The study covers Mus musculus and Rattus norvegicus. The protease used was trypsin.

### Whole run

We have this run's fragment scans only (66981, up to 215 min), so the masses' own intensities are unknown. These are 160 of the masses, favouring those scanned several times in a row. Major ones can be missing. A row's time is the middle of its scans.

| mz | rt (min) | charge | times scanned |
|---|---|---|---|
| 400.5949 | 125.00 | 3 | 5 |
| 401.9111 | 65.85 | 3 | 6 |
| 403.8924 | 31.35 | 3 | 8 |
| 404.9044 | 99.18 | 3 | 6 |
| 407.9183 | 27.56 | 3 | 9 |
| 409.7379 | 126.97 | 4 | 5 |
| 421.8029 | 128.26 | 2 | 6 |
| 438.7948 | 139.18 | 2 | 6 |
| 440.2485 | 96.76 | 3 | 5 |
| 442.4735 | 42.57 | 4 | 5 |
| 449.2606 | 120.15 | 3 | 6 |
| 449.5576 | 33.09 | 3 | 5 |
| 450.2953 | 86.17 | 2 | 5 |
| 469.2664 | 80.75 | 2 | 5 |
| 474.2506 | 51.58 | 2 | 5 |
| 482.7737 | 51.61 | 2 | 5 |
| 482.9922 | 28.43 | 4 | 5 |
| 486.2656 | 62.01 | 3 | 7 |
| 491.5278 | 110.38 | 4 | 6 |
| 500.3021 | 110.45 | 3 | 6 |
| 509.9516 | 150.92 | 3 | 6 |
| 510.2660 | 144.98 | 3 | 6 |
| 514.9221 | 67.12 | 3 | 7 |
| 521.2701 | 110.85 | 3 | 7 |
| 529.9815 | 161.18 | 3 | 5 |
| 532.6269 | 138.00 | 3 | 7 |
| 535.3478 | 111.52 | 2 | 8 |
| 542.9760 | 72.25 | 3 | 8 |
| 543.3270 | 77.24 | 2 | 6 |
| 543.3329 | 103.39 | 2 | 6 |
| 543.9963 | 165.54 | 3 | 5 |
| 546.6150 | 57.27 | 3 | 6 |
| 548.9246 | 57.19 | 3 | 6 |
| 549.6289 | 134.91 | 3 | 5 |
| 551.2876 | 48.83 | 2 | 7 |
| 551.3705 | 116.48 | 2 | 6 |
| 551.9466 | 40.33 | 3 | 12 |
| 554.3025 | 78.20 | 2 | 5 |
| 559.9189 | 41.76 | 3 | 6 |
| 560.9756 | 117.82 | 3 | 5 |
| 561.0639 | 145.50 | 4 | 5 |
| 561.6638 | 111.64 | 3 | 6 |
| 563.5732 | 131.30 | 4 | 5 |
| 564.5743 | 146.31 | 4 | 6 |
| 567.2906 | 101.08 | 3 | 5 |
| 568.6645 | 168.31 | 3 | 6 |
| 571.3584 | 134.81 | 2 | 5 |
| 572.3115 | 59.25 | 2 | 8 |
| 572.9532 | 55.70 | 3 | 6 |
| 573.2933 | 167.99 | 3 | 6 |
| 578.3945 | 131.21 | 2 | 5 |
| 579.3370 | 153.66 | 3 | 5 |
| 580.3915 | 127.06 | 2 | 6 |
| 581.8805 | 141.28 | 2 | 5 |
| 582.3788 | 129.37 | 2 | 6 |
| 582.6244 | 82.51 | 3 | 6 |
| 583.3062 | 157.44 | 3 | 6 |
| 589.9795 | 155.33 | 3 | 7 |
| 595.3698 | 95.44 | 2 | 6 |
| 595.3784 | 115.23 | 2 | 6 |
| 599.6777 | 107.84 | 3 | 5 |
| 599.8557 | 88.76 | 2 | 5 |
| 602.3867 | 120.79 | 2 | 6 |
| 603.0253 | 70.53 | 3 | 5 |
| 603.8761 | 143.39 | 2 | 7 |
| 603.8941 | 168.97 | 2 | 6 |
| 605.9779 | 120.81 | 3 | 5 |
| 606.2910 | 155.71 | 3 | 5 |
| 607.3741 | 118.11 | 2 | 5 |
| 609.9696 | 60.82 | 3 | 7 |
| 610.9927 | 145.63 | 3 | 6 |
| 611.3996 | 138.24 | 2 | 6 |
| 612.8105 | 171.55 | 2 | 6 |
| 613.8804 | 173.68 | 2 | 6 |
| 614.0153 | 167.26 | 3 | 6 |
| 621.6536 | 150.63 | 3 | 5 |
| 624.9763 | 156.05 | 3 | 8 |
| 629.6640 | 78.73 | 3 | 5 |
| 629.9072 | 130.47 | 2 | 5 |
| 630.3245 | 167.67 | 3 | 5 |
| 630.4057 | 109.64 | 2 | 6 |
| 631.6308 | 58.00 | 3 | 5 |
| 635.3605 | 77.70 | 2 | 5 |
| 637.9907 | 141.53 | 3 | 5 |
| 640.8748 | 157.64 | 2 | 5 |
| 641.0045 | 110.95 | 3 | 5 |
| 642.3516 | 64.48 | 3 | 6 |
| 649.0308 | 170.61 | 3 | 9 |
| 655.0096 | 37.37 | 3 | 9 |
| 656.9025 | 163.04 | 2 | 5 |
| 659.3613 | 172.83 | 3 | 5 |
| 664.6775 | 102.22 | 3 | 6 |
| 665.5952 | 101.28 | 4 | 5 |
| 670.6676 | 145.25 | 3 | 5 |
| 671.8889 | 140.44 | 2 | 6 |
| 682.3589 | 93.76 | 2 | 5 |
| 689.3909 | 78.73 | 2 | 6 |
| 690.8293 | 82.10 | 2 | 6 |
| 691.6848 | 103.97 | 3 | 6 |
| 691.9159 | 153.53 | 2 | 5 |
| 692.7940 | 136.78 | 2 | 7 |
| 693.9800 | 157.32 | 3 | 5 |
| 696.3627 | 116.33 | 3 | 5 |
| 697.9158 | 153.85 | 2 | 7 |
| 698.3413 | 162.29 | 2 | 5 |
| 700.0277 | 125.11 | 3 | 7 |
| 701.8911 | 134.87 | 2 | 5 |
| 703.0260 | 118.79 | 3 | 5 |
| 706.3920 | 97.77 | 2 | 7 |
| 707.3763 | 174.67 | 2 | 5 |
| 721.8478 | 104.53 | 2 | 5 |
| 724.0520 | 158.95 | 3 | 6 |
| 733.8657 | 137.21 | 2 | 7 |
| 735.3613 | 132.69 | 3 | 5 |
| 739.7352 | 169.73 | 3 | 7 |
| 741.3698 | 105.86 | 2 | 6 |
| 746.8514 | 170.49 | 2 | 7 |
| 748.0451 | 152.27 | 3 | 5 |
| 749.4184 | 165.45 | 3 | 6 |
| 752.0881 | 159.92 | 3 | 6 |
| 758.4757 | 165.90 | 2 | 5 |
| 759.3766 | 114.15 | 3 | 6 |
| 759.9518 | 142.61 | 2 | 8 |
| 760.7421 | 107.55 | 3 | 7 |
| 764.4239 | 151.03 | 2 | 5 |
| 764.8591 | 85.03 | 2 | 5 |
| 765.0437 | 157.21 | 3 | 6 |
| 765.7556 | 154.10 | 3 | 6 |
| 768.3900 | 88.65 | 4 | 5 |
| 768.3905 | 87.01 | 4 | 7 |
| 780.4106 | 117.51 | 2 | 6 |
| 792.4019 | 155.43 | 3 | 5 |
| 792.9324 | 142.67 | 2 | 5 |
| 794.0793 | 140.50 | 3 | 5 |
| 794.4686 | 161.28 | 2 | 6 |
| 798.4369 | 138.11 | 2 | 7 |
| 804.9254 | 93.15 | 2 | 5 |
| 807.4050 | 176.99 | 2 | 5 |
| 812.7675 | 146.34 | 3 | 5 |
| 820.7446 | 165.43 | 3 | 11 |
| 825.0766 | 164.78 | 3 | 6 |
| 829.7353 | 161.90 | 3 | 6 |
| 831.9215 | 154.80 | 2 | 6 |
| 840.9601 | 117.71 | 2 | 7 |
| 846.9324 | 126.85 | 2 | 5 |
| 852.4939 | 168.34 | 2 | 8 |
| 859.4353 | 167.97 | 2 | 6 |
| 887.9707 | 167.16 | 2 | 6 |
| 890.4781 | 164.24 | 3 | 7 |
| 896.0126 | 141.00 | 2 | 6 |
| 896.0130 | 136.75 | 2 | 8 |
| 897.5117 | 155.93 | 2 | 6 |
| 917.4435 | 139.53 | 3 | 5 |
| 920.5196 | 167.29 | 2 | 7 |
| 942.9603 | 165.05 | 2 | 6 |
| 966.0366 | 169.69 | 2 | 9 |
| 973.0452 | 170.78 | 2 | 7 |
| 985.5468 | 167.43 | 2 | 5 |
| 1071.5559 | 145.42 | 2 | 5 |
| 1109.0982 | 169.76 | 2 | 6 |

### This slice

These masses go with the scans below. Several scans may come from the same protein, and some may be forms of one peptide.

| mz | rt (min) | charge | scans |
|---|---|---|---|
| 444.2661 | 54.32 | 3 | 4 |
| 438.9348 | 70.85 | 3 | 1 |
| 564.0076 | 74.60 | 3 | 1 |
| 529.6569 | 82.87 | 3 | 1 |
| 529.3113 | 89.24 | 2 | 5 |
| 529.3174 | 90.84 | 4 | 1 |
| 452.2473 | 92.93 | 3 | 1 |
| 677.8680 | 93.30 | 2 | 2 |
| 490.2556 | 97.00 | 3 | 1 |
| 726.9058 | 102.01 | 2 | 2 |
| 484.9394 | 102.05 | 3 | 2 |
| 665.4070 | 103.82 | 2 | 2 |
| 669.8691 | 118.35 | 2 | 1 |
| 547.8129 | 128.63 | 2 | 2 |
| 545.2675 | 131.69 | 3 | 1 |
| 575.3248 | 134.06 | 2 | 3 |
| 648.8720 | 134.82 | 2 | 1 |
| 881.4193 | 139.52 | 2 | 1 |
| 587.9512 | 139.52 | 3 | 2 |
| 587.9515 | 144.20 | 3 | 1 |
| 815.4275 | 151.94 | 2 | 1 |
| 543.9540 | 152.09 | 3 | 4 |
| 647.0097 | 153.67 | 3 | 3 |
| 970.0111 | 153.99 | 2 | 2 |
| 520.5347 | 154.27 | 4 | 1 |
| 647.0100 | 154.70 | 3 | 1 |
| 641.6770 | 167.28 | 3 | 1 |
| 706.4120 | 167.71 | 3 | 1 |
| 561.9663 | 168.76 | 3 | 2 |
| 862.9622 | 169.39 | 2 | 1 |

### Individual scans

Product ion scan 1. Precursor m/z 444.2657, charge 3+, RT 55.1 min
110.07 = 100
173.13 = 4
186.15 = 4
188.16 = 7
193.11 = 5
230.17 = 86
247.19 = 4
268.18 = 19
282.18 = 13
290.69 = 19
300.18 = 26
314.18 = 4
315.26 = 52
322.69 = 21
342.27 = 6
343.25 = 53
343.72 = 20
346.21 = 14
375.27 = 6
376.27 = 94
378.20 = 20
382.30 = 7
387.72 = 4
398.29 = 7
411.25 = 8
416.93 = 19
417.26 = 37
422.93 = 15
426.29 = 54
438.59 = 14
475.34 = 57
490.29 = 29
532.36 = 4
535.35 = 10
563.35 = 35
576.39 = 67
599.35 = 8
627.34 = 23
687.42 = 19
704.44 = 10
Marked peaks: 376.27 (y1), 475.34 (y2), 576.39 (y3), 704.44 (y4), 343.25 (b1), 490.29 (b2), 627.34 (b3), 314.18 (b3^2), 378.20 (b4^2), 687.42 (y4-NH3), 343.72 (y4-H2O^2), 426.29 (b2-CH4SO), 563.35 (b3-CH4SO), 315.26 (a1), 599.35 (a3), 422.93 (precursor-CH4SO^3), 438.59 (precursor-NH3^3), 110.07 (H immonium), 230.17 (whole tag)
Best hit: [TMT6plex]-IM[Oxidation]HQTVK[TMT6plex]
Reliability: near certain

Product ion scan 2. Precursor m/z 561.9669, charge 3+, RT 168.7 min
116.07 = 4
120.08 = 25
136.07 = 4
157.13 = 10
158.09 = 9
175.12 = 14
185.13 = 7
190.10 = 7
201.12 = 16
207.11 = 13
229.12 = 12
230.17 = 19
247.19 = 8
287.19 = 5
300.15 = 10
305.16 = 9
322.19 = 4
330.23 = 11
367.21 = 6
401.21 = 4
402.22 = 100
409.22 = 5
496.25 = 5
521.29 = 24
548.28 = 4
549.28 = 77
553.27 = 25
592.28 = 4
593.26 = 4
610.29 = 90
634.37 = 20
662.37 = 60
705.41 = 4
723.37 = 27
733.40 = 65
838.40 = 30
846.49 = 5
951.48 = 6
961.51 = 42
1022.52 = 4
Marked peaks: 175.12 (y1), 322.19 (y2), 409.22 (y3), 496.25 (y4), 553.27 (y5), 610.29 (y6), 723.37 (y7), 838.40 (y8), 951.48 (y9), 1022.52 (y10), 287.19 (b1), 402.22 (b2), 549.28 (b3), 662.37 (b4), 733.40 (b5), 846.49 (b6), 961.51 (b7), 158.09 (y1-NH3), 305.16 (y2-NH3), 592.28 (y6-H2O), 593.26 (y6-NH3), 521.29 (a3), 634.37 (a4), 705.41 (a5), 157.13 (int. IA-CO), 185.13 (int. IA), 201.12 (int. LD-CO), 229.12 (int. LD), 300.15 (int. ALD), 120.08 (F immonium), 230.17 (whole tag)
Best hit: [TMT6plex]-GDFIALDLGGSSFR
Reliability: near certain

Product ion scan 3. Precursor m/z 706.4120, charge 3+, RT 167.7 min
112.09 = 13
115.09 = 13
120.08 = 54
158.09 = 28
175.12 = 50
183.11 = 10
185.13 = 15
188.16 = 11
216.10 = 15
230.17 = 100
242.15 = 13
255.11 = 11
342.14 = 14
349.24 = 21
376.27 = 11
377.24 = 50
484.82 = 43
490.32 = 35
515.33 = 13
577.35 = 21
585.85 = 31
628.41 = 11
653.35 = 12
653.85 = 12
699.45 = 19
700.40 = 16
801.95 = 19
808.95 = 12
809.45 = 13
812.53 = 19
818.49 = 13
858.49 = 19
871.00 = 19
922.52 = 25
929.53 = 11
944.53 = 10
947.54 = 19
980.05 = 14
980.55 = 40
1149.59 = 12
Marked peaks: 175.12 (y1), 515.33 (y4), 628.41 (y5), 699.45 (y6), 812.53 (y7), 484.82 (y8^2), 585.85 (y10^2), 871.00 (y15^2), 377.24 (b1), 490.32 (b2), 577.35 (b3), 818.49 (b5), 947.54 (b6), 1149.59 (b8), 653.35 (b9^2), 801.95 (b12^2), 858.49 (b13^2), 922.52 (b14^2), 158.09 (y1-NH3), 929.53 (b6-H2O), 349.24 (a1), 700.40 (precursor-H2O^3), 185.13 (int. LA), 216.10 (int. SQ), 242.15 (int. QI), 112.09 (R-NH3 immonium), 120.08 (F immonium), 230.17 (whole tag), 653.85 (b9^2 M+1)
Best hit: [TMT6plex]-FLSQIESDRLALLQVR
Reliability: near certain

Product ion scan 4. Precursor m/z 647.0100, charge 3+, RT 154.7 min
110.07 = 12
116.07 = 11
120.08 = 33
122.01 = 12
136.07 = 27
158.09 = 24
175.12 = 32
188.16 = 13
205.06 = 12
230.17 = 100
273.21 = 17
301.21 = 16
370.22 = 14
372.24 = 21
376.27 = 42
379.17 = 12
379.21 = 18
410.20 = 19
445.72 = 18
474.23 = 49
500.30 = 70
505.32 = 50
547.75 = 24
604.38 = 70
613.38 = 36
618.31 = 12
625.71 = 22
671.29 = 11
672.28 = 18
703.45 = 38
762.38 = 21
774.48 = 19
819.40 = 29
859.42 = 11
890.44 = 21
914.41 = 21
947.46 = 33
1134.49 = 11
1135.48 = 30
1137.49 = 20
Marked peaks: 376.27 (y1), 505.32 (y2), 604.38 (y3), 703.45 (y4), 774.48 (y5), 301.21 (b1), 372.24 (b2), 500.30 (b3), 613.38 (b4), 762.38 (b5), 819.40 (b6), 890.44 (b7), 947.46 (b8), 273.21 (a1), 205.06 (int. GM[Oxidation]), 230.17 (whole tag)
Best hit: [TMT6plex]-AAQLC[Methylthio]GAGM[Oxidation]AAVVEK[TMT6plex]
Reliability: near certain

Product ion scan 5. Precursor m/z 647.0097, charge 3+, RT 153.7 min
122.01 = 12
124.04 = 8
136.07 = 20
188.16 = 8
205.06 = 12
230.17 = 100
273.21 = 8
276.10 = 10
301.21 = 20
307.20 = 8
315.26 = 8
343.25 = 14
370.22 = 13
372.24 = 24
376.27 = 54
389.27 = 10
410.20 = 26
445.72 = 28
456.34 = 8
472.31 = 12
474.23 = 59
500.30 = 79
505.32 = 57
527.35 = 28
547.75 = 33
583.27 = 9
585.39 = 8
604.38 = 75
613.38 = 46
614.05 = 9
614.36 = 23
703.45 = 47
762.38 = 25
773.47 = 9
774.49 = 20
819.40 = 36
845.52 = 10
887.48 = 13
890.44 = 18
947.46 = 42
The same precursor as scan 4. The peaks in common include that scan's b6, b7, b8, y1, y2, y3, y4 and y5.
Marked peaks: 376.27 (y1), 505.32 (y2), 604.38 (y3), 703.45 (y4), 774.49 (y5), 845.52 (y6), 301.21 (b1), 372.24 (b2), 500.30 (b3), 613.38 (b4), 762.38 (b5), 819.40 (b6), 890.44 (b7), 947.46 (b8), 273.21 (a1), 472.31 (a3), 585.39 (a4), 205.06 (int. GM[Oxidation]), 276.10 (int. AGM[Oxidation]), 230.17 (whole tag)
Best hit: [TMT6plex]-AAQLC[Methylthio]GAGM[Oxidation]AAVVEK[TMT6plex]
Reliability: near certain

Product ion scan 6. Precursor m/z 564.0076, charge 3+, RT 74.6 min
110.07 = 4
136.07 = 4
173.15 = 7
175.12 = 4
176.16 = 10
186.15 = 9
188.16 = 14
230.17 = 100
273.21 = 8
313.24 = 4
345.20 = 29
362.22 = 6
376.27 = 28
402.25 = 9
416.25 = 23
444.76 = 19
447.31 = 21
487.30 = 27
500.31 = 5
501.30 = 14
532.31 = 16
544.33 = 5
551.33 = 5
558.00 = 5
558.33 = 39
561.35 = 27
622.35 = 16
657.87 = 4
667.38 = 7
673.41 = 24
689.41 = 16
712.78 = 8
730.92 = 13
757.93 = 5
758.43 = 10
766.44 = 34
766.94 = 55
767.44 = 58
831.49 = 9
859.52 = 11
Marked peaks: 376.27 (y1), 447.31 (y2), 561.35 (y3), 689.41 (y4), 859.52 (y6), 673.41 (y8^2), 345.20 (b1), 831.49 (b3), 416.25 (b3^2), 444.76 (b4^2), 501.30 (b5^2), 622.35 (b7^2), 657.87 (b8^2), 544.33 (y3-NH3), 558.00 (precursor-H2O^3), 558.33 (precursor-NH3^3), 487.30 (int. K[TMT6plex]E), 230.17 (whole tag)
Best hit: [TMT6plex]-DK[TMT6plex]EGIQNAK[TMT6plex]
Reliability: near certain

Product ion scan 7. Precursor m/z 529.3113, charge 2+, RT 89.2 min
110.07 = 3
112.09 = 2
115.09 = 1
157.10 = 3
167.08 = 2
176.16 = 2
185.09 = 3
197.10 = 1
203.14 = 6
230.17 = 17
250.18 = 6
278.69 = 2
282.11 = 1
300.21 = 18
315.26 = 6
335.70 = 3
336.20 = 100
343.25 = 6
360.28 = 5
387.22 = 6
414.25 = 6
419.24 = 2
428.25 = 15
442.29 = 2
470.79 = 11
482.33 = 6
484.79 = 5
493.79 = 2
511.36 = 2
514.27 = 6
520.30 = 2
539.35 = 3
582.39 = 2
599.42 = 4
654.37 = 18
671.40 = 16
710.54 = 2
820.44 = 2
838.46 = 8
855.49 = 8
Marked peaks: 203.14 (y2), 387.22 (y4), 343.25 (b1), 671.40 (b4), 336.20 (b4^2), 855.49 (b6), 428.25 (b6^2), 484.79 (b7^2), 482.33 (b2-NH3), 539.35 (b3-NH3), 654.37 (b4-NH3), 838.46 (b6-NH3), 419.24 (b6-H2O^2), 315.26 (a1), 520.30 (precursor-H2O^2), 157.10 (int. PS-CO), 167.08 (int. PS-H2O), 185.09 (int. PS), 112.09 (R-NH3 immonium), 230.17 (whole tag)
Best hit: [TMT6plex]-LRGDPSIA
Reliability: very likely

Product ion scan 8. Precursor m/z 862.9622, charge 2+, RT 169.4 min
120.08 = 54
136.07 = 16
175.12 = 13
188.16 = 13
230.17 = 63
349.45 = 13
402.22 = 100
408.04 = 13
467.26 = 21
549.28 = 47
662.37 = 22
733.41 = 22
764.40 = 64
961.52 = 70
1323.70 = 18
Marked peaks: 175.12 (y1), 764.40 (y7), 1323.70 (y12), 402.22 (b2), 549.28 (b3), 662.37 (b4), 733.41 (b5), 961.52 (b7), 120.08 (F immonium), 230.17 (whole tag)
Best hit: [TMT6plex]-GDFLALDLGGTNFR
Reliability: very likely

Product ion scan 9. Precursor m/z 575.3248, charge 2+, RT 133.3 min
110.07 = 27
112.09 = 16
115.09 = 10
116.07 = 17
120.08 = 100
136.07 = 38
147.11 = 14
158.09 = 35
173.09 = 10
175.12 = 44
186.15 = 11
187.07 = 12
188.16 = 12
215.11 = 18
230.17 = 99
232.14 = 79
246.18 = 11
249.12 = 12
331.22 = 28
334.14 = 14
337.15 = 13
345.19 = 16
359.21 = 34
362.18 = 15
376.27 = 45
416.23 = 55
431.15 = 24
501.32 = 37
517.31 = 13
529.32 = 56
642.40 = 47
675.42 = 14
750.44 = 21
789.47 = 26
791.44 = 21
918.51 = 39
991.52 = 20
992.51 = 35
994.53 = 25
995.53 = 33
Marked peaks: 175.12 (y1), 232.14 (y2), 791.44 (y7), 359.21 (b1), 416.23 (b2), 529.32 (b3), 642.40 (b4), 789.47 (b5), 918.51 (b6), 158.09 (y1-NH3), 215.11 (y2-NH3), 331.22 (a1), 501.32 (a3), 187.07 (int. EG), 334.14 (int. FEG), 112.09 (R-NH3 immonium), 120.08 (F immonium), 230.17 (whole tag)
Best hit: [TMT6plex]-EGLLFEGR
Reliability: near certain

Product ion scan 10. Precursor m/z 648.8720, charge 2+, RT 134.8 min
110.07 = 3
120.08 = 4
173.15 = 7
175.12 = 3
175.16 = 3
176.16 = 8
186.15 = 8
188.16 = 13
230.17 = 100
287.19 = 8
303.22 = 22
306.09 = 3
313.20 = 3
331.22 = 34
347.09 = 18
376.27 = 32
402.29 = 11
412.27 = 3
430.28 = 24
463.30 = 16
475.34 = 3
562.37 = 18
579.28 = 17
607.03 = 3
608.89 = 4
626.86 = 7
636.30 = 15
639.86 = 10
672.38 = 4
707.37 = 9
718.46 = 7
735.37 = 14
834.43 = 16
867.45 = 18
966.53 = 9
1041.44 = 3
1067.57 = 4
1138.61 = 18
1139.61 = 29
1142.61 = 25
Marked peaks: 376.27 (y1), 463.30 (y2), 562.37 (y3), 718.46 (y5), 867.45 (y6), 966.53 (y7), 331.22 (b1), 430.28 (b2), 579.28 (b3), 636.30 (b4), 735.37 (b5), 834.43 (b6), 412.27 (b2-H2O), 303.22 (a1), 402.29 (a2), 707.37 (a5), 639.86 (precursor-H2O^2), 306.09 (int. VC[Methylthio]G), 230.17 (whole tag)
Best hit: [TMT6plex]-TVC[Methylthio]GVVSK[TMT6plex]
Reliability: near certain

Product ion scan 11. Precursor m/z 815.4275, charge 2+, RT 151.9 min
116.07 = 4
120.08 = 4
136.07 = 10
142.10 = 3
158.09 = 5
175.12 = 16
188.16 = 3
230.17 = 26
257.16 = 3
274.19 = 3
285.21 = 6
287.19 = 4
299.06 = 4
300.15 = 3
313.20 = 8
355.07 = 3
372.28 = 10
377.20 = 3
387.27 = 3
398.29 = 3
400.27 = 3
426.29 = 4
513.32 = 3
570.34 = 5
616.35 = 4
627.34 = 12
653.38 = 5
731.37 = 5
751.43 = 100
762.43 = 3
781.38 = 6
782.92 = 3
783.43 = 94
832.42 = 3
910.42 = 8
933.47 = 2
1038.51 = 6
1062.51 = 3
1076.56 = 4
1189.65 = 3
Marked peaks: 175.12 (y1), 274.19 (y2), 387.27 (y3), 377.20 (b1), 781.38 (b5), 158.09 (y1-NH3), 257.16 (y2-NH3), 1076.56 (y10-CH4SO), 1189.65 (y11-CH4SO), 426.29 (b2-CH4SO), 513.32 (b3-CH4SO), 570.34 (b4-CH4SO), 783.43 (precursor-CH4SO^2), 136.07 (Y immonium), 230.17 (whole tag)
Best hit: [TMT6plex]-M[Oxidation]ISGM[Oxidation]YLGEIVR
Reliability: very likely

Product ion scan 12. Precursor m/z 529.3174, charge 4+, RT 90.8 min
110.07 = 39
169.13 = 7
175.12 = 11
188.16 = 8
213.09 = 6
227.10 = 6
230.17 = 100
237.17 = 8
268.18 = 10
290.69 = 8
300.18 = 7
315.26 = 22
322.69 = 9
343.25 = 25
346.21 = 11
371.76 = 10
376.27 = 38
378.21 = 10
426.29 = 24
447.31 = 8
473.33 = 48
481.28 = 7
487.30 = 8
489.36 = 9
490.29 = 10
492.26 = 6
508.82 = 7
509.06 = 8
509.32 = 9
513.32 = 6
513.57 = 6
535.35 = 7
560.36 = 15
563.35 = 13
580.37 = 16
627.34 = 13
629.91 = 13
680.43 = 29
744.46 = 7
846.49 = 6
Compared with scan 1, this peptide measures about 783.47 Da heavier. Shared peaks include scan 1's b1, b2, b3, b4^2 and y1.
Marked peaks: 376.27 (y1), 473.33 (y2), 237.17 (y2^2), 560.36 (y3), 580.37 (y6^2), 629.91 (y7^2), 680.43 (y8^2), 744.46 (y9^2), 343.25 (b1), 490.29 (b2), 627.34 (b3), 378.21 (b4^2), 481.28 (b8^3), 426.29 (b2-CH4SO), 563.35 (b3-CH4SO), 315.26 (a1), 513.32 (precursor-CH4SO^4), 487.30 (int. K[TMT6plex]E), 110.07 (H immonium), 230.17 (whole tag), 513.57 (precursor-CH4SO^4 M+1)
Best hit: [TMT6plex]-IM[Oxidation]HQTVK[TMT6plex]ELSPK[TMT6plex]
Reliability: near certain

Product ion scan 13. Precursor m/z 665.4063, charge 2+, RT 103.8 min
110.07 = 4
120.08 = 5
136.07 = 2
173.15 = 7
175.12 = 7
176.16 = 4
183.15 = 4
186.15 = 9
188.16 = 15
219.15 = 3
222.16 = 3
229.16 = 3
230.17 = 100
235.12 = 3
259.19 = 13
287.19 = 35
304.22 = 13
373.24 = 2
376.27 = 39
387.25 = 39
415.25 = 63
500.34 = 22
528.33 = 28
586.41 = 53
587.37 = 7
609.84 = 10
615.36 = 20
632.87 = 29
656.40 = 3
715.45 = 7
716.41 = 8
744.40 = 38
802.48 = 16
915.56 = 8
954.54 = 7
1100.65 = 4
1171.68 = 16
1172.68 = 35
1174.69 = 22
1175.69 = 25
Marked peaks: 376.27 (y1), 586.41 (y3), 715.45 (y4), 802.48 (y5), 915.56 (y6), 287.19 (b1), 415.25 (b2), 528.33 (b3), 615.36 (b4), 744.40 (b5), 954.54 (b7), 259.19 (a1), 387.25 (a2), 500.34 (a3), 587.37 (a4), 716.41 (a5), 656.40 (precursor-H2O^2), 230.17 (whole tag)
Best hit: [TMT6plex]-GQISEPLK[TMT6plex]
Reliability: near certain

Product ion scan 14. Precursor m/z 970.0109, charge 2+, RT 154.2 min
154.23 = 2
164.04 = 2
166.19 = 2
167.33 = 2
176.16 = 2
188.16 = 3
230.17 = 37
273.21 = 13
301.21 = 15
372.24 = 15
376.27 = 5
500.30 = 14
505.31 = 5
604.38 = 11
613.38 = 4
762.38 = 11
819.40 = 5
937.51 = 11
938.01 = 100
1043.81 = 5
The same neutral mass as scan 5, at another charge. Shared peaks include scan 5's b2, b3, b4, b5, b6, y1, y2 and y3.
Marked peaks: 376.27 (y1), 505.31 (y2), 604.38 (y3), 301.21 (b1), 372.24 (b2), 500.30 (b3), 613.38 (b4), 762.38 (b5), 819.40 (b6), 273.21 (a1), 938.01 (precursor-CH4SO^2), 230.17 (whole tag)
Best hit: [TMT6plex]-AAQLC[Methylthio]GAGM[Oxidation]AAVVEK[TMT6plex]
Reliability: near certain

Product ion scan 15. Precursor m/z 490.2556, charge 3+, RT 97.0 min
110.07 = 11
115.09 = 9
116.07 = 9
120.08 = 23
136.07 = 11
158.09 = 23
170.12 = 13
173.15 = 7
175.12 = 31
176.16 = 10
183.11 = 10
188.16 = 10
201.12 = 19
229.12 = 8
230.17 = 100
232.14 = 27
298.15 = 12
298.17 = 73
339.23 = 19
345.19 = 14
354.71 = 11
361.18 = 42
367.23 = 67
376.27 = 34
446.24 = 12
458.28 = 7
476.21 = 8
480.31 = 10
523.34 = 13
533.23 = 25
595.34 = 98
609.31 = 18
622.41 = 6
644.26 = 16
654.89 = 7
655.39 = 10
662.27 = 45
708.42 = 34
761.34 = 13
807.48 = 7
Marked peaks: 175.12 (y1), 232.14 (y2), 361.18 (y3), 476.21 (y4), 533.23 (y5), 662.27 (y6), 761.34 (y7), 367.23 (b1), 480.31 (b2), 595.34 (b3), 298.17 (b3^2), 708.42 (b4), 354.71 (b4^2), 807.48 (b5), 158.09 (y1-NH3), 644.26 (y6-H2O), 339.23 (a1), 201.12 (int. ID-CO), 229.12 (int. ID), 110.07 (H immonium), 230.17 (whole tag)
Best hit: [TMT6plex]-HIDLVEGDEGR
Reliability: near certain

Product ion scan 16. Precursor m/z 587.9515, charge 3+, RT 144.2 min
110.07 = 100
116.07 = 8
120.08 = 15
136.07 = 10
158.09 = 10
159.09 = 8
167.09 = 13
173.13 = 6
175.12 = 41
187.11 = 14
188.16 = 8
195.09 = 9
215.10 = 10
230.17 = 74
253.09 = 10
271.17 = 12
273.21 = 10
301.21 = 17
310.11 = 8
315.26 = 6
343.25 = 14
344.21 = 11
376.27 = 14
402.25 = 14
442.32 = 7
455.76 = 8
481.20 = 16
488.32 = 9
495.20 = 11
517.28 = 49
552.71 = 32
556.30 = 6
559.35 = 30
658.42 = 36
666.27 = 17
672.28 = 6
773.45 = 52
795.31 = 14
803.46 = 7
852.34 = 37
Marked peaks: 175.12 (y1), 488.32 (y4), 559.35 (y5), 658.42 (y6), 773.45 (y7), 455.76 (y8^2), 301.21 (b1), 402.25 (b2), 517.28 (b3), 666.27 (b4), 795.31 (b5), 852.34 (b6), 495.20 (b7^2), 552.71 (b8^2), 158.09 (y1-NH3), 271.17 (y2-NH3), 672.28 (b11-H2O^2), 273.21 (a1), 167.09 (int. GH-CO), 187.11 (int. DV-CO), 195.09 (int. GH), 215.10 (int. DV), 253.09 (int. HD), 310.11 (int. GHD), 110.07 (H immonium), 230.17 (whole tag)
Best hit: [TMT6plex]-ATDC[Methylthio]EGHDVASLLR
Reliability: near certain

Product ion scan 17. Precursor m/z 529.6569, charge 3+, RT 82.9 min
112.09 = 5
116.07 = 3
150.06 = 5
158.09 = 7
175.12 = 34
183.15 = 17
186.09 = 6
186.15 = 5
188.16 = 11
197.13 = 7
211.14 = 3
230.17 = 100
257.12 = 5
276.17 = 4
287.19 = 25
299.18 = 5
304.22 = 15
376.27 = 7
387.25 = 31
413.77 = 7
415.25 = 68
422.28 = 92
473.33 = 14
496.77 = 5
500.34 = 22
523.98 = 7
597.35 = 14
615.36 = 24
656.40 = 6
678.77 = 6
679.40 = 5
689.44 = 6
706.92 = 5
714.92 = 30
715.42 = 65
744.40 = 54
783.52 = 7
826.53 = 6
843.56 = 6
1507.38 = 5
Against scan 13, this peptide measures about 257.15 Da heavier. The peaks in common include scan 13's b1, b2, b4 and b5. Shifted by that mass: scan 13's y3 to 843.56 (y5 here).
Marked peaks: 175.12 (y1), 276.17 (y2), 843.56 (y5), 422.28 (y5^2), 287.19 (b1), 415.25 (b2), 615.36 (b4), 744.40 (b5), 656.40 (b8^2), 706.92 (b9^2), 158.09 (y1-NH3), 826.53 (y5-NH3), 413.77 (y5-NH3^2), 597.35 (b4-H2O), 387.25 (a2), 500.34 (a3), 523.98 (precursor-NH3^3), 183.15 (int. PL-CO), 211.14 (int. PL), 112.09 (R-NH3 immonium), 230.17 (whole tag)
Best hit: [TMT6plex]-GQISEPLK[TMT6plex]TR
Reliability: near certain

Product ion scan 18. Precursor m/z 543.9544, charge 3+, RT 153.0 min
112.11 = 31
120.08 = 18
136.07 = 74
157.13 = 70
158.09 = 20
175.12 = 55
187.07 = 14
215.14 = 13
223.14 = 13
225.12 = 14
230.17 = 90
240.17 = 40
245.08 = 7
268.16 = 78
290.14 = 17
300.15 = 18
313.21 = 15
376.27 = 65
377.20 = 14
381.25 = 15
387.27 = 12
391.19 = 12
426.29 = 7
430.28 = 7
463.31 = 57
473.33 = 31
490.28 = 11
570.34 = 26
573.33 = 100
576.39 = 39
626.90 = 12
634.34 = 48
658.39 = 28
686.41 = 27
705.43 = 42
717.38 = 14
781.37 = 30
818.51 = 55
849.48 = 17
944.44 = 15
The same neutral mass as scan 11, in a different charge state. Recurring here: scan 11's b1, b5, y1 and y3.
Marked peaks: 175.12 (y1), 387.27 (y3), 573.33 (y5), 686.41 (y6), 849.48 (y7), 377.20 (b1), 490.28 (b2), 634.34 (b4), 781.37 (b5), 944.44 (b6), 158.09 (y1-NH3), 426.29 (b2-CH4SO), 570.34 (b4-CH4SO), 717.38 (b5-CH4SO), 300.15 (int. LGE), 136.07 (Y immonium), 230.17 (whole tag)
Best hit: [TMT6plex]-M[Oxidation]ISGM[Oxidation]YLGEIVR
Reliability: near certain

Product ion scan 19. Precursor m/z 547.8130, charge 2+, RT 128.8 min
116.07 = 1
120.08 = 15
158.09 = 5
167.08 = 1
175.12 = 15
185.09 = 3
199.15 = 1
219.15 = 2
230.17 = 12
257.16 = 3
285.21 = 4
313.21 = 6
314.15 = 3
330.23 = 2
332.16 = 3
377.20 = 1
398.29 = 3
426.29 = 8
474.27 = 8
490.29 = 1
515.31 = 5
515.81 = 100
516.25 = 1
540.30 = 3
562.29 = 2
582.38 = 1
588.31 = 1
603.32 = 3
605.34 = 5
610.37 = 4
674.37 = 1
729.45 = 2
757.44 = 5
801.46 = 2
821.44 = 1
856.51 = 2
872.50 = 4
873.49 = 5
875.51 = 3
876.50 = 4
Marked peaks: 175.12 (y1), 605.34 (y5), 377.20 (b1), 490.29 (b2), 674.37 (b4), 821.44 (b5), 158.09 (y1-NH3), 257.16 (y2-NH3), 588.31 (y5-NH3), 426.29 (b2-CH4SO), 610.37 (b4-CH4SO), 757.44 (b5-CH4SO), 856.51 (b6-CH4SO), 515.81 (precursor-CH4SO^2), 120.08 (F immonium), 230.17 (whole tag)
Best hit: [TMT6plex]-M[Oxidation]LPSFVR
Reliability: near certain

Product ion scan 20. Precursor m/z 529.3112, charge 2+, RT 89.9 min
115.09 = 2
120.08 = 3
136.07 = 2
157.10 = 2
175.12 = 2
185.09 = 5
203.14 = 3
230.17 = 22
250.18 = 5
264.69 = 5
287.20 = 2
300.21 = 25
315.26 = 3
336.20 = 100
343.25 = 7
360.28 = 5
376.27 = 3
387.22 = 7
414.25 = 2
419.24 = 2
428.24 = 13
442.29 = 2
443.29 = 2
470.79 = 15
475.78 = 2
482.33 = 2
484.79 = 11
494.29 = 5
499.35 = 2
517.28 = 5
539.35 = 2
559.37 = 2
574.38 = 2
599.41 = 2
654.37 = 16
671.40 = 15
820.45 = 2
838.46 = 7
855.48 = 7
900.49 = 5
Same precursor as scan 7. The peaks in common include scan 7's b1, b4, b4^2, b6, b6^2, b7^2, y2 and y4.
Marked peaks: 203.14 (y2), 387.22 (y4), 343.25 (b1), 499.35 (b2), 671.40 (b4), 336.20 (b4^2), 855.48 (b6), 428.24 (b6^2), 484.79 (b7^2), 482.33 (b2-NH3), 539.35 (b3-NH3), 654.37 (b4-NH3), 838.46 (b6-NH3), 419.24 (b6-H2O^2), 475.78 (b7-H2O^2), 315.26 (a1), 157.10 (int. PS-CO), 185.09 (int. PS), 230.17 (whole tag)
Best hit: [TMT6plex]-LRGDPSIA
Reliability: near certain

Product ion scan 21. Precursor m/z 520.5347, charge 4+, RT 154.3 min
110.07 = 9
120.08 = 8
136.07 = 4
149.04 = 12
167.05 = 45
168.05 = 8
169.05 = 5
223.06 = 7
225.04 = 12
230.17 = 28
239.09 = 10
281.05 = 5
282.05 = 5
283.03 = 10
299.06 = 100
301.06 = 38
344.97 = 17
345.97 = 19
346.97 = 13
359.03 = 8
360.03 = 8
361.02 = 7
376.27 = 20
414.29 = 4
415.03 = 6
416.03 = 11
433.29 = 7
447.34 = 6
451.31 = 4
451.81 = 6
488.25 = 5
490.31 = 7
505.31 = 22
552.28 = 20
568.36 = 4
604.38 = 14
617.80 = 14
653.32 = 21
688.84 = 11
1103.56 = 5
Relative to scan 4, this peptide measures about 140.10 Da heavier. Shared peaks include scan 4's y1, y2 and y3.
Marked peaks: 376.27 (y1), 505.31 (y2), 604.38 (y3), 488.25 (b7^2), 1103.56 (b9), 552.28 (b9^2), 617.80 (b10^2), 653.32 (b11^2), 688.84 (b12^2), 230.17 (whole tag)
Best hit: [TMT6plex]-RAAQLC[Methylthio]GAGMAAVVEK[TMT6plex]
Reliability: near certain

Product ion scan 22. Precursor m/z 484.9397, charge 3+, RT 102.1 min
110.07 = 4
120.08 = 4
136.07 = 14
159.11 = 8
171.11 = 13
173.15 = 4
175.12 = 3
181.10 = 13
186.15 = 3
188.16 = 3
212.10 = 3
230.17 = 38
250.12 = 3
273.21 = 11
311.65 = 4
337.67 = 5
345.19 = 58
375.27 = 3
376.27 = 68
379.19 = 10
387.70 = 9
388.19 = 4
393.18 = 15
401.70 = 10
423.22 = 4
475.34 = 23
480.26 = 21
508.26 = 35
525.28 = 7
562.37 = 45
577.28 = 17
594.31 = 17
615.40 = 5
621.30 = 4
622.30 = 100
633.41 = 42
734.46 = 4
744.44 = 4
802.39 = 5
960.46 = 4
Marked peaks: 376.27 (y1), 475.34 (y2), 562.37 (y3), 633.41 (y4), 734.46 (y5), 345.19 (b1), 508.26 (b2), 622.30 (b3), 615.40 (y4-H2O), 802.39 (b5-H2O), 960.46 (b7-H2O), 480.26 (a2), 594.31 (a3), 212.10 (int. NP), 136.07 (Y immonium), 230.17 (whole tag)
Best hit: [TMT6plex]-DYNPTASVK[TMT6plex]
Reliability: near certain

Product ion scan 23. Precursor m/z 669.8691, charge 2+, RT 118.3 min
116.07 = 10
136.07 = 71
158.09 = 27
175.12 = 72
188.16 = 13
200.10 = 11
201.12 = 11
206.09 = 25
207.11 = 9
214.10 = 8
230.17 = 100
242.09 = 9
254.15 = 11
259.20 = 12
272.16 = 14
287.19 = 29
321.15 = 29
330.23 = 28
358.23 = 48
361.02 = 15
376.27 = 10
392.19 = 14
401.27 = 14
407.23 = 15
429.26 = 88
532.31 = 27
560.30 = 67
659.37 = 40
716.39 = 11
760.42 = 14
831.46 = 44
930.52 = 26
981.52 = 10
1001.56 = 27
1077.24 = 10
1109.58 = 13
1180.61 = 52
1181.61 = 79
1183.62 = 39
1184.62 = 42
Marked peaks: 175.12 (y1), 981.52 (y9), 287.19 (b1), 358.23 (b2), 429.26 (b3), 560.30 (b4), 659.37 (b5), 760.42 (b6), 831.46 (b7), 930.52 (b8), 1001.56 (b9), 158.09 (y1-NH3), 321.15 (y2-NH3), 392.19 (y3-NH3), 259.20 (a1), 330.23 (a2), 401.27 (a3), 532.31 (a4), 201.12 (int. VT), 254.15 (int. VTA-H2O), 272.16 (int. VTA), 136.07 (Y immonium), 230.17 (whole tag)
Best hit: [TMT6plex]-GAAMVTAVAYR
Reliability: near certain

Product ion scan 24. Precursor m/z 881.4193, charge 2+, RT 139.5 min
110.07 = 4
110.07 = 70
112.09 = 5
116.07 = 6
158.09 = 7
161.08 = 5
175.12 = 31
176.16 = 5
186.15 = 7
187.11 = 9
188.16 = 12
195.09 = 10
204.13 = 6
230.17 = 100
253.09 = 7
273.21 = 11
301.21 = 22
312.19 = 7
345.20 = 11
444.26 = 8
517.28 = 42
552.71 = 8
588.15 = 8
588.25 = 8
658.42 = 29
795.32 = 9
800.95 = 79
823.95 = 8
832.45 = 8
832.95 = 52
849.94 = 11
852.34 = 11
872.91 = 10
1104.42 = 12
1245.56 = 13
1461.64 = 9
Same neutral mass as scan 16, at another charge, but 5 min earlier. The peaks in common include that scan's b1, b3, b5, b6, b8^2, y1 and y6.
Marked peaks: 175.12 (y1), 658.42 (y6), 1245.56 (y11), 1461.64 (y13), 301.21 (b1), 517.28 (b3), 795.32 (b5), 852.34 (b6), 1104.42 (b8), 552.71 (b8^2), 158.09 (y1-NH3), 273.21 (a1), 872.91 (precursor-NH3^2), 195.09 (int. GH), 253.09 (int. HD), 110.07 (H immonium), 112.09 (R-NH3 immonium), 230.17 (whole tag)
Best hit: [TMT6plex]-ATDC[Methylthio]EGHDVASLLR
Reliability: very likely

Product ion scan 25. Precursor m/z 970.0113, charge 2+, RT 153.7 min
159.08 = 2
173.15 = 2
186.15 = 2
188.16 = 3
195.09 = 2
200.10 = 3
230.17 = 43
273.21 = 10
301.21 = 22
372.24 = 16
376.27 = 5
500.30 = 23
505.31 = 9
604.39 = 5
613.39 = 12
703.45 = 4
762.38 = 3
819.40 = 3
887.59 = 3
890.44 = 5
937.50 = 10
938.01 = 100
Same neutral mass as scan 4, at another charge. Recurring here: that scan's b4, b5, b6, b7, y1, y2, y3 and y4.
Marked peaks: 376.27 (y1), 505.31 (y2), 604.39 (y3), 703.45 (y4), 301.21 (b1), 372.24 (b2), 500.30 (b3), 613.39 (b4), 762.38 (b5), 819.40 (b6), 890.44 (b7), 273.21 (a1), 938.01 (precursor-CH4SO^2), 200.10 (int. AQ), 230.17 (whole tag)
Best hit: [TMT6plex]-AAQLC[Methylthio]GAGM[Oxidation]AAVVEK[TMT6plex]
Reliability: near certain

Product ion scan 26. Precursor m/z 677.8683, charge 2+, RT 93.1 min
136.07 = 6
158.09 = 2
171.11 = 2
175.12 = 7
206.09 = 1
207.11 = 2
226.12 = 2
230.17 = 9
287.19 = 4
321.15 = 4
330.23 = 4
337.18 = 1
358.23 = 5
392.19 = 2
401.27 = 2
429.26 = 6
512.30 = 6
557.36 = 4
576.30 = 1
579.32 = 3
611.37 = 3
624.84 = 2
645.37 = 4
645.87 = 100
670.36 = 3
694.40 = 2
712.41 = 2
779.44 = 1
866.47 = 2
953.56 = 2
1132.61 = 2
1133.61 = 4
Against scan 23, this peptide measures about 16.00 Da heavier. Recurring here: scan 23's b1, b2, b3 and y1. Shifted by that mass: scan 23's b4 to 576.30.
Marked peaks: 175.12 (y1), 579.32 (y5), 779.44 (y7), 287.19 (b1), 358.23 (b2), 429.26 (b3), 576.30 (b4), 158.09 (y1-NH3), 321.15 (y2-NH3), 392.19 (y3-NH3), 512.30 (b4-CH4SO), 611.37 (b5-CH4SO), 712.41 (b6-CH4SO), 953.56 (b9-CH4SO), 330.23 (a2), 401.27 (a3), 645.87 (precursor-CH4SO^2), 136.07 (Y immonium), 230.17 (whole tag)
Best hit: [TMT6plex]-GAAM[Oxidation]VTAVAYR
Reliability: near certain

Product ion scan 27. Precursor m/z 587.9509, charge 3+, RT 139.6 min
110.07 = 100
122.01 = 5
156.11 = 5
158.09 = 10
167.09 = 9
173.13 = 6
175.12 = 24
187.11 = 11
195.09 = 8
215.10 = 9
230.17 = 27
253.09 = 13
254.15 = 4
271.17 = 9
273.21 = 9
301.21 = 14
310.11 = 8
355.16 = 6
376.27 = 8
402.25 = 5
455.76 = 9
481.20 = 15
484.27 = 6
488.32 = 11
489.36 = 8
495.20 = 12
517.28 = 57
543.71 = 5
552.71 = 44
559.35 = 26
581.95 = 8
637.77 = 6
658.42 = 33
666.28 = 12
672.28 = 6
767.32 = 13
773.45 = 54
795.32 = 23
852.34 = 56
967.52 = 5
Same precursor as scan 16, but 5 min earlier. The peaks in common include scan 16's b7^2, b8^2, y1, y4, y5, y6, y7 and y8^2.
Marked peaks: 175.12 (y1), 488.32 (y4), 559.35 (y5), 658.42 (y6), 773.45 (y7), 455.76 (y8^2), 967.52 (y9), 484.27 (y9^2), 301.21 (b1), 402.25 (b2), 517.28 (b3), 666.28 (b4), 795.32 (b5), 852.34 (b6), 495.20 (b7^2), 552.71 (b8^2), 637.77 (b10^2), 158.09 (y1-NH3), 271.17 (y2-NH3), 543.71 (b8-H2O^2), 672.28 (b11-H2O^2), 273.21 (a1), 767.32 (a5), 581.95 (precursor-H2O^3), 167.09 (int. GH-CO), 187.11 (int. DV-CO), 195.09 (int. GH), 215.10 (int. DV), 253.09 (int. HD), 310.11 (int. GHD), 110.07 (H immonium), 230.17 (whole tag)
Best hit: [TMT6plex]-ATDC[Methylthio]EGHDVASLLR
Reliability: near certain

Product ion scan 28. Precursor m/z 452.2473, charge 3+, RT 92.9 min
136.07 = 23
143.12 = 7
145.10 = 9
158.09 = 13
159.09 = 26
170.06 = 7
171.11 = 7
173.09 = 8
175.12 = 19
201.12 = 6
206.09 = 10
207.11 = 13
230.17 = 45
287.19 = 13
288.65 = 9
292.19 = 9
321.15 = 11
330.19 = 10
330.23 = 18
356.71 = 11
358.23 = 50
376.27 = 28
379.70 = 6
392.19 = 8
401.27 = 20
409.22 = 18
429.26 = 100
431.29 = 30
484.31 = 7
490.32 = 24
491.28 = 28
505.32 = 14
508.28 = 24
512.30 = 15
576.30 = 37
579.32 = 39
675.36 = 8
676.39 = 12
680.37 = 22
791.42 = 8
Same neutral mass as scan 26, at another charge and at about the same time. Shared peaks include that scan's b1, b2, b3, b4, y1 and y5.
Marked peaks: 175.12 (y1), 409.22 (y3), 508.28 (y4), 579.32 (y5), 680.37 (y6), 287.19 (b1), 358.23 (b2), 429.26 (b3), 576.30 (b4), 675.36 (b5), 158.09 (y1-NH3), 321.15 (y2-NH3), 392.19 (y3-NH3), 512.30 (b4-CH4SO), 330.23 (a2), 401.27 (a3), 143.12 (int. AV-CO), 145.10 (int. TA-CO), 171.11 (int. AV), 173.09 (int. TA), 201.12 (int. VT), 136.07 (Y immonium), 230.17 (whole tag)
Best hit: [TMT6plex]-GAAM[Oxidation]VTAVAYR
Reliability: near certain

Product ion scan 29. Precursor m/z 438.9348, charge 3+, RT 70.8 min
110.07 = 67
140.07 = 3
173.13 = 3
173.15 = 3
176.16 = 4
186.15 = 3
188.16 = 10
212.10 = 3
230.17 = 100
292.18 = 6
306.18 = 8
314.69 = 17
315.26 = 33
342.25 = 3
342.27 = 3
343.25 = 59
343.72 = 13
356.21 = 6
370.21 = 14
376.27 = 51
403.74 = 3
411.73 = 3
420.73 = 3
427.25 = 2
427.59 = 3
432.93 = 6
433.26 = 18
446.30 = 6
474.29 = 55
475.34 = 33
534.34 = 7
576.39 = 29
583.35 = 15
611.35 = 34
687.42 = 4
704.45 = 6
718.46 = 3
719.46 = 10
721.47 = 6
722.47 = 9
Compared with scan 1, the neutral mass is about 15.99 Da lighter. Shared peaks include that scan's b1, y1, y2, y3 and y4. Shifted by that mass, divided by the ion's charge: that scan's b2 to 474.29, b3 to 611.35, b3^2 to 306.18, b4^2 to 370.21.
Marked peaks: 376.27 (y1), 475.34 (y2), 576.39 (y3), 704.45 (y4), 343.25 (b1), 474.29 (b2), 611.35 (b3), 306.18 (b3^2), 370.21 (b4^2), 420.73 (b5^2), 687.42 (y4-NH3), 343.72 (y4-H2O^2), 411.73 (b5-H2O^2), 315.26 (a1), 446.30 (a2), 583.35 (a3), 432.93 (precursor-H2O^3), 433.26 (precursor-NH3^3), 110.07 (H immonium), 230.17 (whole tag)
Best hit: [TMT6plex]-IMHQTVK[TMT6plex]
Reliability: near certain

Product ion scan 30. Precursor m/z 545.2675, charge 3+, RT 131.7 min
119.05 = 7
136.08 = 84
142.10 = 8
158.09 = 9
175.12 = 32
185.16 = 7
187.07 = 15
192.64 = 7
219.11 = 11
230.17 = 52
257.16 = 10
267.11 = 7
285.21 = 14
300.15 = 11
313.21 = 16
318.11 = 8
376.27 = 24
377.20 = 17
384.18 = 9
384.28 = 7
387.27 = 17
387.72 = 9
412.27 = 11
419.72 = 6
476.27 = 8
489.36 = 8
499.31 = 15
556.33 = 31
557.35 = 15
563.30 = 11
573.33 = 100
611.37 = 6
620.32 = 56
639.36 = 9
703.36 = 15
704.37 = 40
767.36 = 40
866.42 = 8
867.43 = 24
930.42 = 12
Marked peaks: 175.12 (y1), 387.27 (y3), 573.33 (y5), 704.37 (y6), 867.43 (y7), 377.20 (b1), 476.27 (b2), 563.30 (b3), 620.32 (b4), 767.36 (b5), 930.42 (b6), 158.09 (y1-NH3), 257.16 (y2-NH3), 412.27 (b2-CH4SO), 499.31 (b3-CH4SO), 556.33 (b4-CH4SO), 703.36 (b5-CH4SO), 866.42 (b6-CH4SO), 187.07 (int. GE), 300.15 (int. GEL), 318.11 (int. MGE), 136.08 (Y immonium), 230.17 (whole tag)
Best hit: [TMT6plex]-M[Oxidation]VSGM[Oxidation]YMGELVR
Reliability: near certain

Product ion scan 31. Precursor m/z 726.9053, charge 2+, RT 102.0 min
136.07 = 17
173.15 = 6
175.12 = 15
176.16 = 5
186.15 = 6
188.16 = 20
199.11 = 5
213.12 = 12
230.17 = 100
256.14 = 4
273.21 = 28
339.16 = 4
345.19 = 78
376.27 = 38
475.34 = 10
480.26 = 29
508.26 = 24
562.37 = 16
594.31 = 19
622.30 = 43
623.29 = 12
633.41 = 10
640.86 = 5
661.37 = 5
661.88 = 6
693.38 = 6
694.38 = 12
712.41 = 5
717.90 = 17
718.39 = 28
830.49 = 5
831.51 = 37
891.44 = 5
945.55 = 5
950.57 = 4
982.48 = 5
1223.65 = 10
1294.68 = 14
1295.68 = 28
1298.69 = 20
Same neutral mass as scan 22, in a different charge state and at about the same time. The peaks in common include scan 22's b1, b2, b3, y1, y2, y3 and y4.
Marked peaks: 376.27 (y1), 475.34 (y2), 562.37 (y3), 633.41 (y4), 831.51 (y6), 945.55 (y7), 345.19 (b1), 508.26 (b2), 622.30 (b3), 891.44 (b6), 480.26 (a2), 594.31 (a3), 717.90 (precursor-H2O^2), 718.39 (precursor-NH3^2), 199.11 (int. PT), 136.07 (Y immonium), 230.17 (whole tag)
Best hit: [TMT6plex]-DYNPTASVK[TMT6plex]
Reliability: near certain

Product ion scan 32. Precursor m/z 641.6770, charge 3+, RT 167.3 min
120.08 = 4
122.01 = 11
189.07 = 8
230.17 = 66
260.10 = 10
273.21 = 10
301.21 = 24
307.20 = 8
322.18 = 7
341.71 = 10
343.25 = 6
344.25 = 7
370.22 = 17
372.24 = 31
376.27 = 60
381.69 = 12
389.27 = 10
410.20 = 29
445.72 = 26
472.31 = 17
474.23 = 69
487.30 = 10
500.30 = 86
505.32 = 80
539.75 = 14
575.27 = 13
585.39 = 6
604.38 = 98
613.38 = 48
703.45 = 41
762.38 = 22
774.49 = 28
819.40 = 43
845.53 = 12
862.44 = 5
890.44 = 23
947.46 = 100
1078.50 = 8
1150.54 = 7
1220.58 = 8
Against scan 14, the neutral mass is about 16.00 Da lighter. Shared peaks include that scan's b2, b3, b4, b5, b6, y1, y2 and y3.
Marked peaks: 376.27 (y1), 505.32 (y2), 604.38 (y3), 703.45 (y4), 774.49 (y5), 845.53 (y6), 301.21 (b1), 372.24 (b2), 500.30 (b3), 613.38 (b4), 762.38 (b5), 819.40 (b6), 890.44 (b7), 947.46 (b8), 1078.50 (b9), 1220.58 (b11), 487.30 (y2-H2O), 273.21 (a1), 344.25 (a2), 472.31 (a3), 585.39 (a4), 862.44 (a7), 189.07 (int. GM), 260.10 (int. AGM), 230.17 (whole tag)
Best hit: [TMT6plex]-AAQLC[Methylthio]GAGMAAVVEK[TMT6plex]
Reliability: near certain

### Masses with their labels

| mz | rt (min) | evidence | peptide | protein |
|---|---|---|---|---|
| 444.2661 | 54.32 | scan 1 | [TMT6plex]-IM[Oxidation]HQTVK[TMT6plex] | Hk1 |
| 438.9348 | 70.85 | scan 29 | [TMT6plex]-IMHQTVK[TMT6plex] | Hk1 |
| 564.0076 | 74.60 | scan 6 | [TMT6plex]-DK[TMT6plex]EGIQNAK[TMT6plex] | Hk1 |
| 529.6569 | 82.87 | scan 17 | [TMT6plex]-GQISEPLK[TMT6plex]TR | Hk1 |
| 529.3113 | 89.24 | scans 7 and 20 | [TMT6plex]-LRGDPSIA | Hk1 |
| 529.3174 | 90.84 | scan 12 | [TMT6plex]-IM[Oxidation]HQTVK[TMT6plex]ELSPK[TMT6plex] | Hk1 |
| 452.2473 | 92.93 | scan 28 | [TMT6plex]-GAAM[Oxidation]VTAVAYR | Hk1 (or a close relative) |
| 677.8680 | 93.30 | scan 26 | [TMT6plex]-GAAM[Oxidation]VTAVAYR | Hk1 (or a close relative) |
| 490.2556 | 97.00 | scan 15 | [TMT6plex]-HIDLVEGDEGR | Hk1 |
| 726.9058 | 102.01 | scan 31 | [TMT6plex]-DYNPTASVK[TMT6plex] | Hk1 |
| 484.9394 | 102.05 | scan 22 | [TMT6plex]-DYNPTASVK[TMT6plex] | Hk1 |
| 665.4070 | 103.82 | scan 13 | [TMT6plex]-GQISEPLK[TMT6plex] | Hk1 |
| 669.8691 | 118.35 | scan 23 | [TMT6plex]-GAAMVTAVAYR | Hk1 (or a close relative) |
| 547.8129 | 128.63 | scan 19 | [TMT6plex]-M[Oxidation]LPSFVR | Hk1 |
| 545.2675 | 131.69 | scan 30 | [TMT6plex]-M[Oxidation]VSGM[Oxidation]YMGELVR | Hk1 |
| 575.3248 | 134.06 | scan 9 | [TMT6plex]-EGLLFEGR | Hk1 |
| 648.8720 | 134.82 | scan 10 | [TMT6plex]-TVC[Methylthio]GVVSK[TMT6plex] | Hk1 |
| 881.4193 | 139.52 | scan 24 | [TMT6plex]-ATDC[Methylthio]EGHDVASLLR | Hk1 |
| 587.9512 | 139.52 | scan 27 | [TMT6plex]-ATDC[Methylthio]EGHDVASLLR | Hk1 |
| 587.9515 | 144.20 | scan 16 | [TMT6plex]-ATDC[Methylthio]EGHDVASLLR | Hk1 |
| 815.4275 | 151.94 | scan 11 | [TMT6plex]-M[Oxidation]ISGM[Oxidation]YLGEIVR | Hk1 (or a close relative) |
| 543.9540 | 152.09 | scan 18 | [TMT6plex]-M[Oxidation]ISGM[Oxidation]YLGEIVR | Hk1 (or a close relative) |
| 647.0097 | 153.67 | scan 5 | [TMT6plex]-AAQLC[Methylthio]GAGM[Oxidation]AAVVEK[TMT6plex] | Hk1 |
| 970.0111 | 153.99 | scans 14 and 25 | [TMT6plex]-AAQLC[Methylthio]GAGM[Oxidation]AAVVEK[TMT6plex] | Hk1 |
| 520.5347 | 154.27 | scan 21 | [TMT6plex]-RAAQLC[Methylthio]GAGMAAVVEK[TMT6plex] | Hk1 |
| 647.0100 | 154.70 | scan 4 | [TMT6plex]-AAQLC[Methylthio]GAGM[Oxidation]AAVVEK[TMT6plex] | Hk1 |
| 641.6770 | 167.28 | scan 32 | [TMT6plex]-AAQLC[Methylthio]GAGMAAVVEK[TMT6plex] | Hk1 |
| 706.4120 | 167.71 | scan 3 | [TMT6plex]-FLSQIESDRLALLQVR | Hk1 (or a close relative) |
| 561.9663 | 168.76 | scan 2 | [TMT6plex]-GDFIALDLGGSSFR | Hk1 |
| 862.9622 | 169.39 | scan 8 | [TMT6plex]-GDFLALDLGGTNFR | Hk1 (or a close relative) |

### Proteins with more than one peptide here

- Scans 1, 2, 3, 4, 5, 6, 7, 8, 9, 10, 11, 12, 13, 14, 15, 16, 17, 18, 19, 20, 21, 22, 23, 24, 25, 26, 27, 28, 29, 30, 31 and 32: 20 peptides of Hexokinase-1 (Hk1, P05708, Rattus norvegicus). These scans cover residues 54-62, 78-91, 244-254, 296-307, 316-323, 345-353, 452-462, 511-517, 526-539, 625-638, 744-755, 770-779, 786-801, 821-844, 874-885 and 911-918 of its 918 residues. 4 of the peptides could also come from a close relative.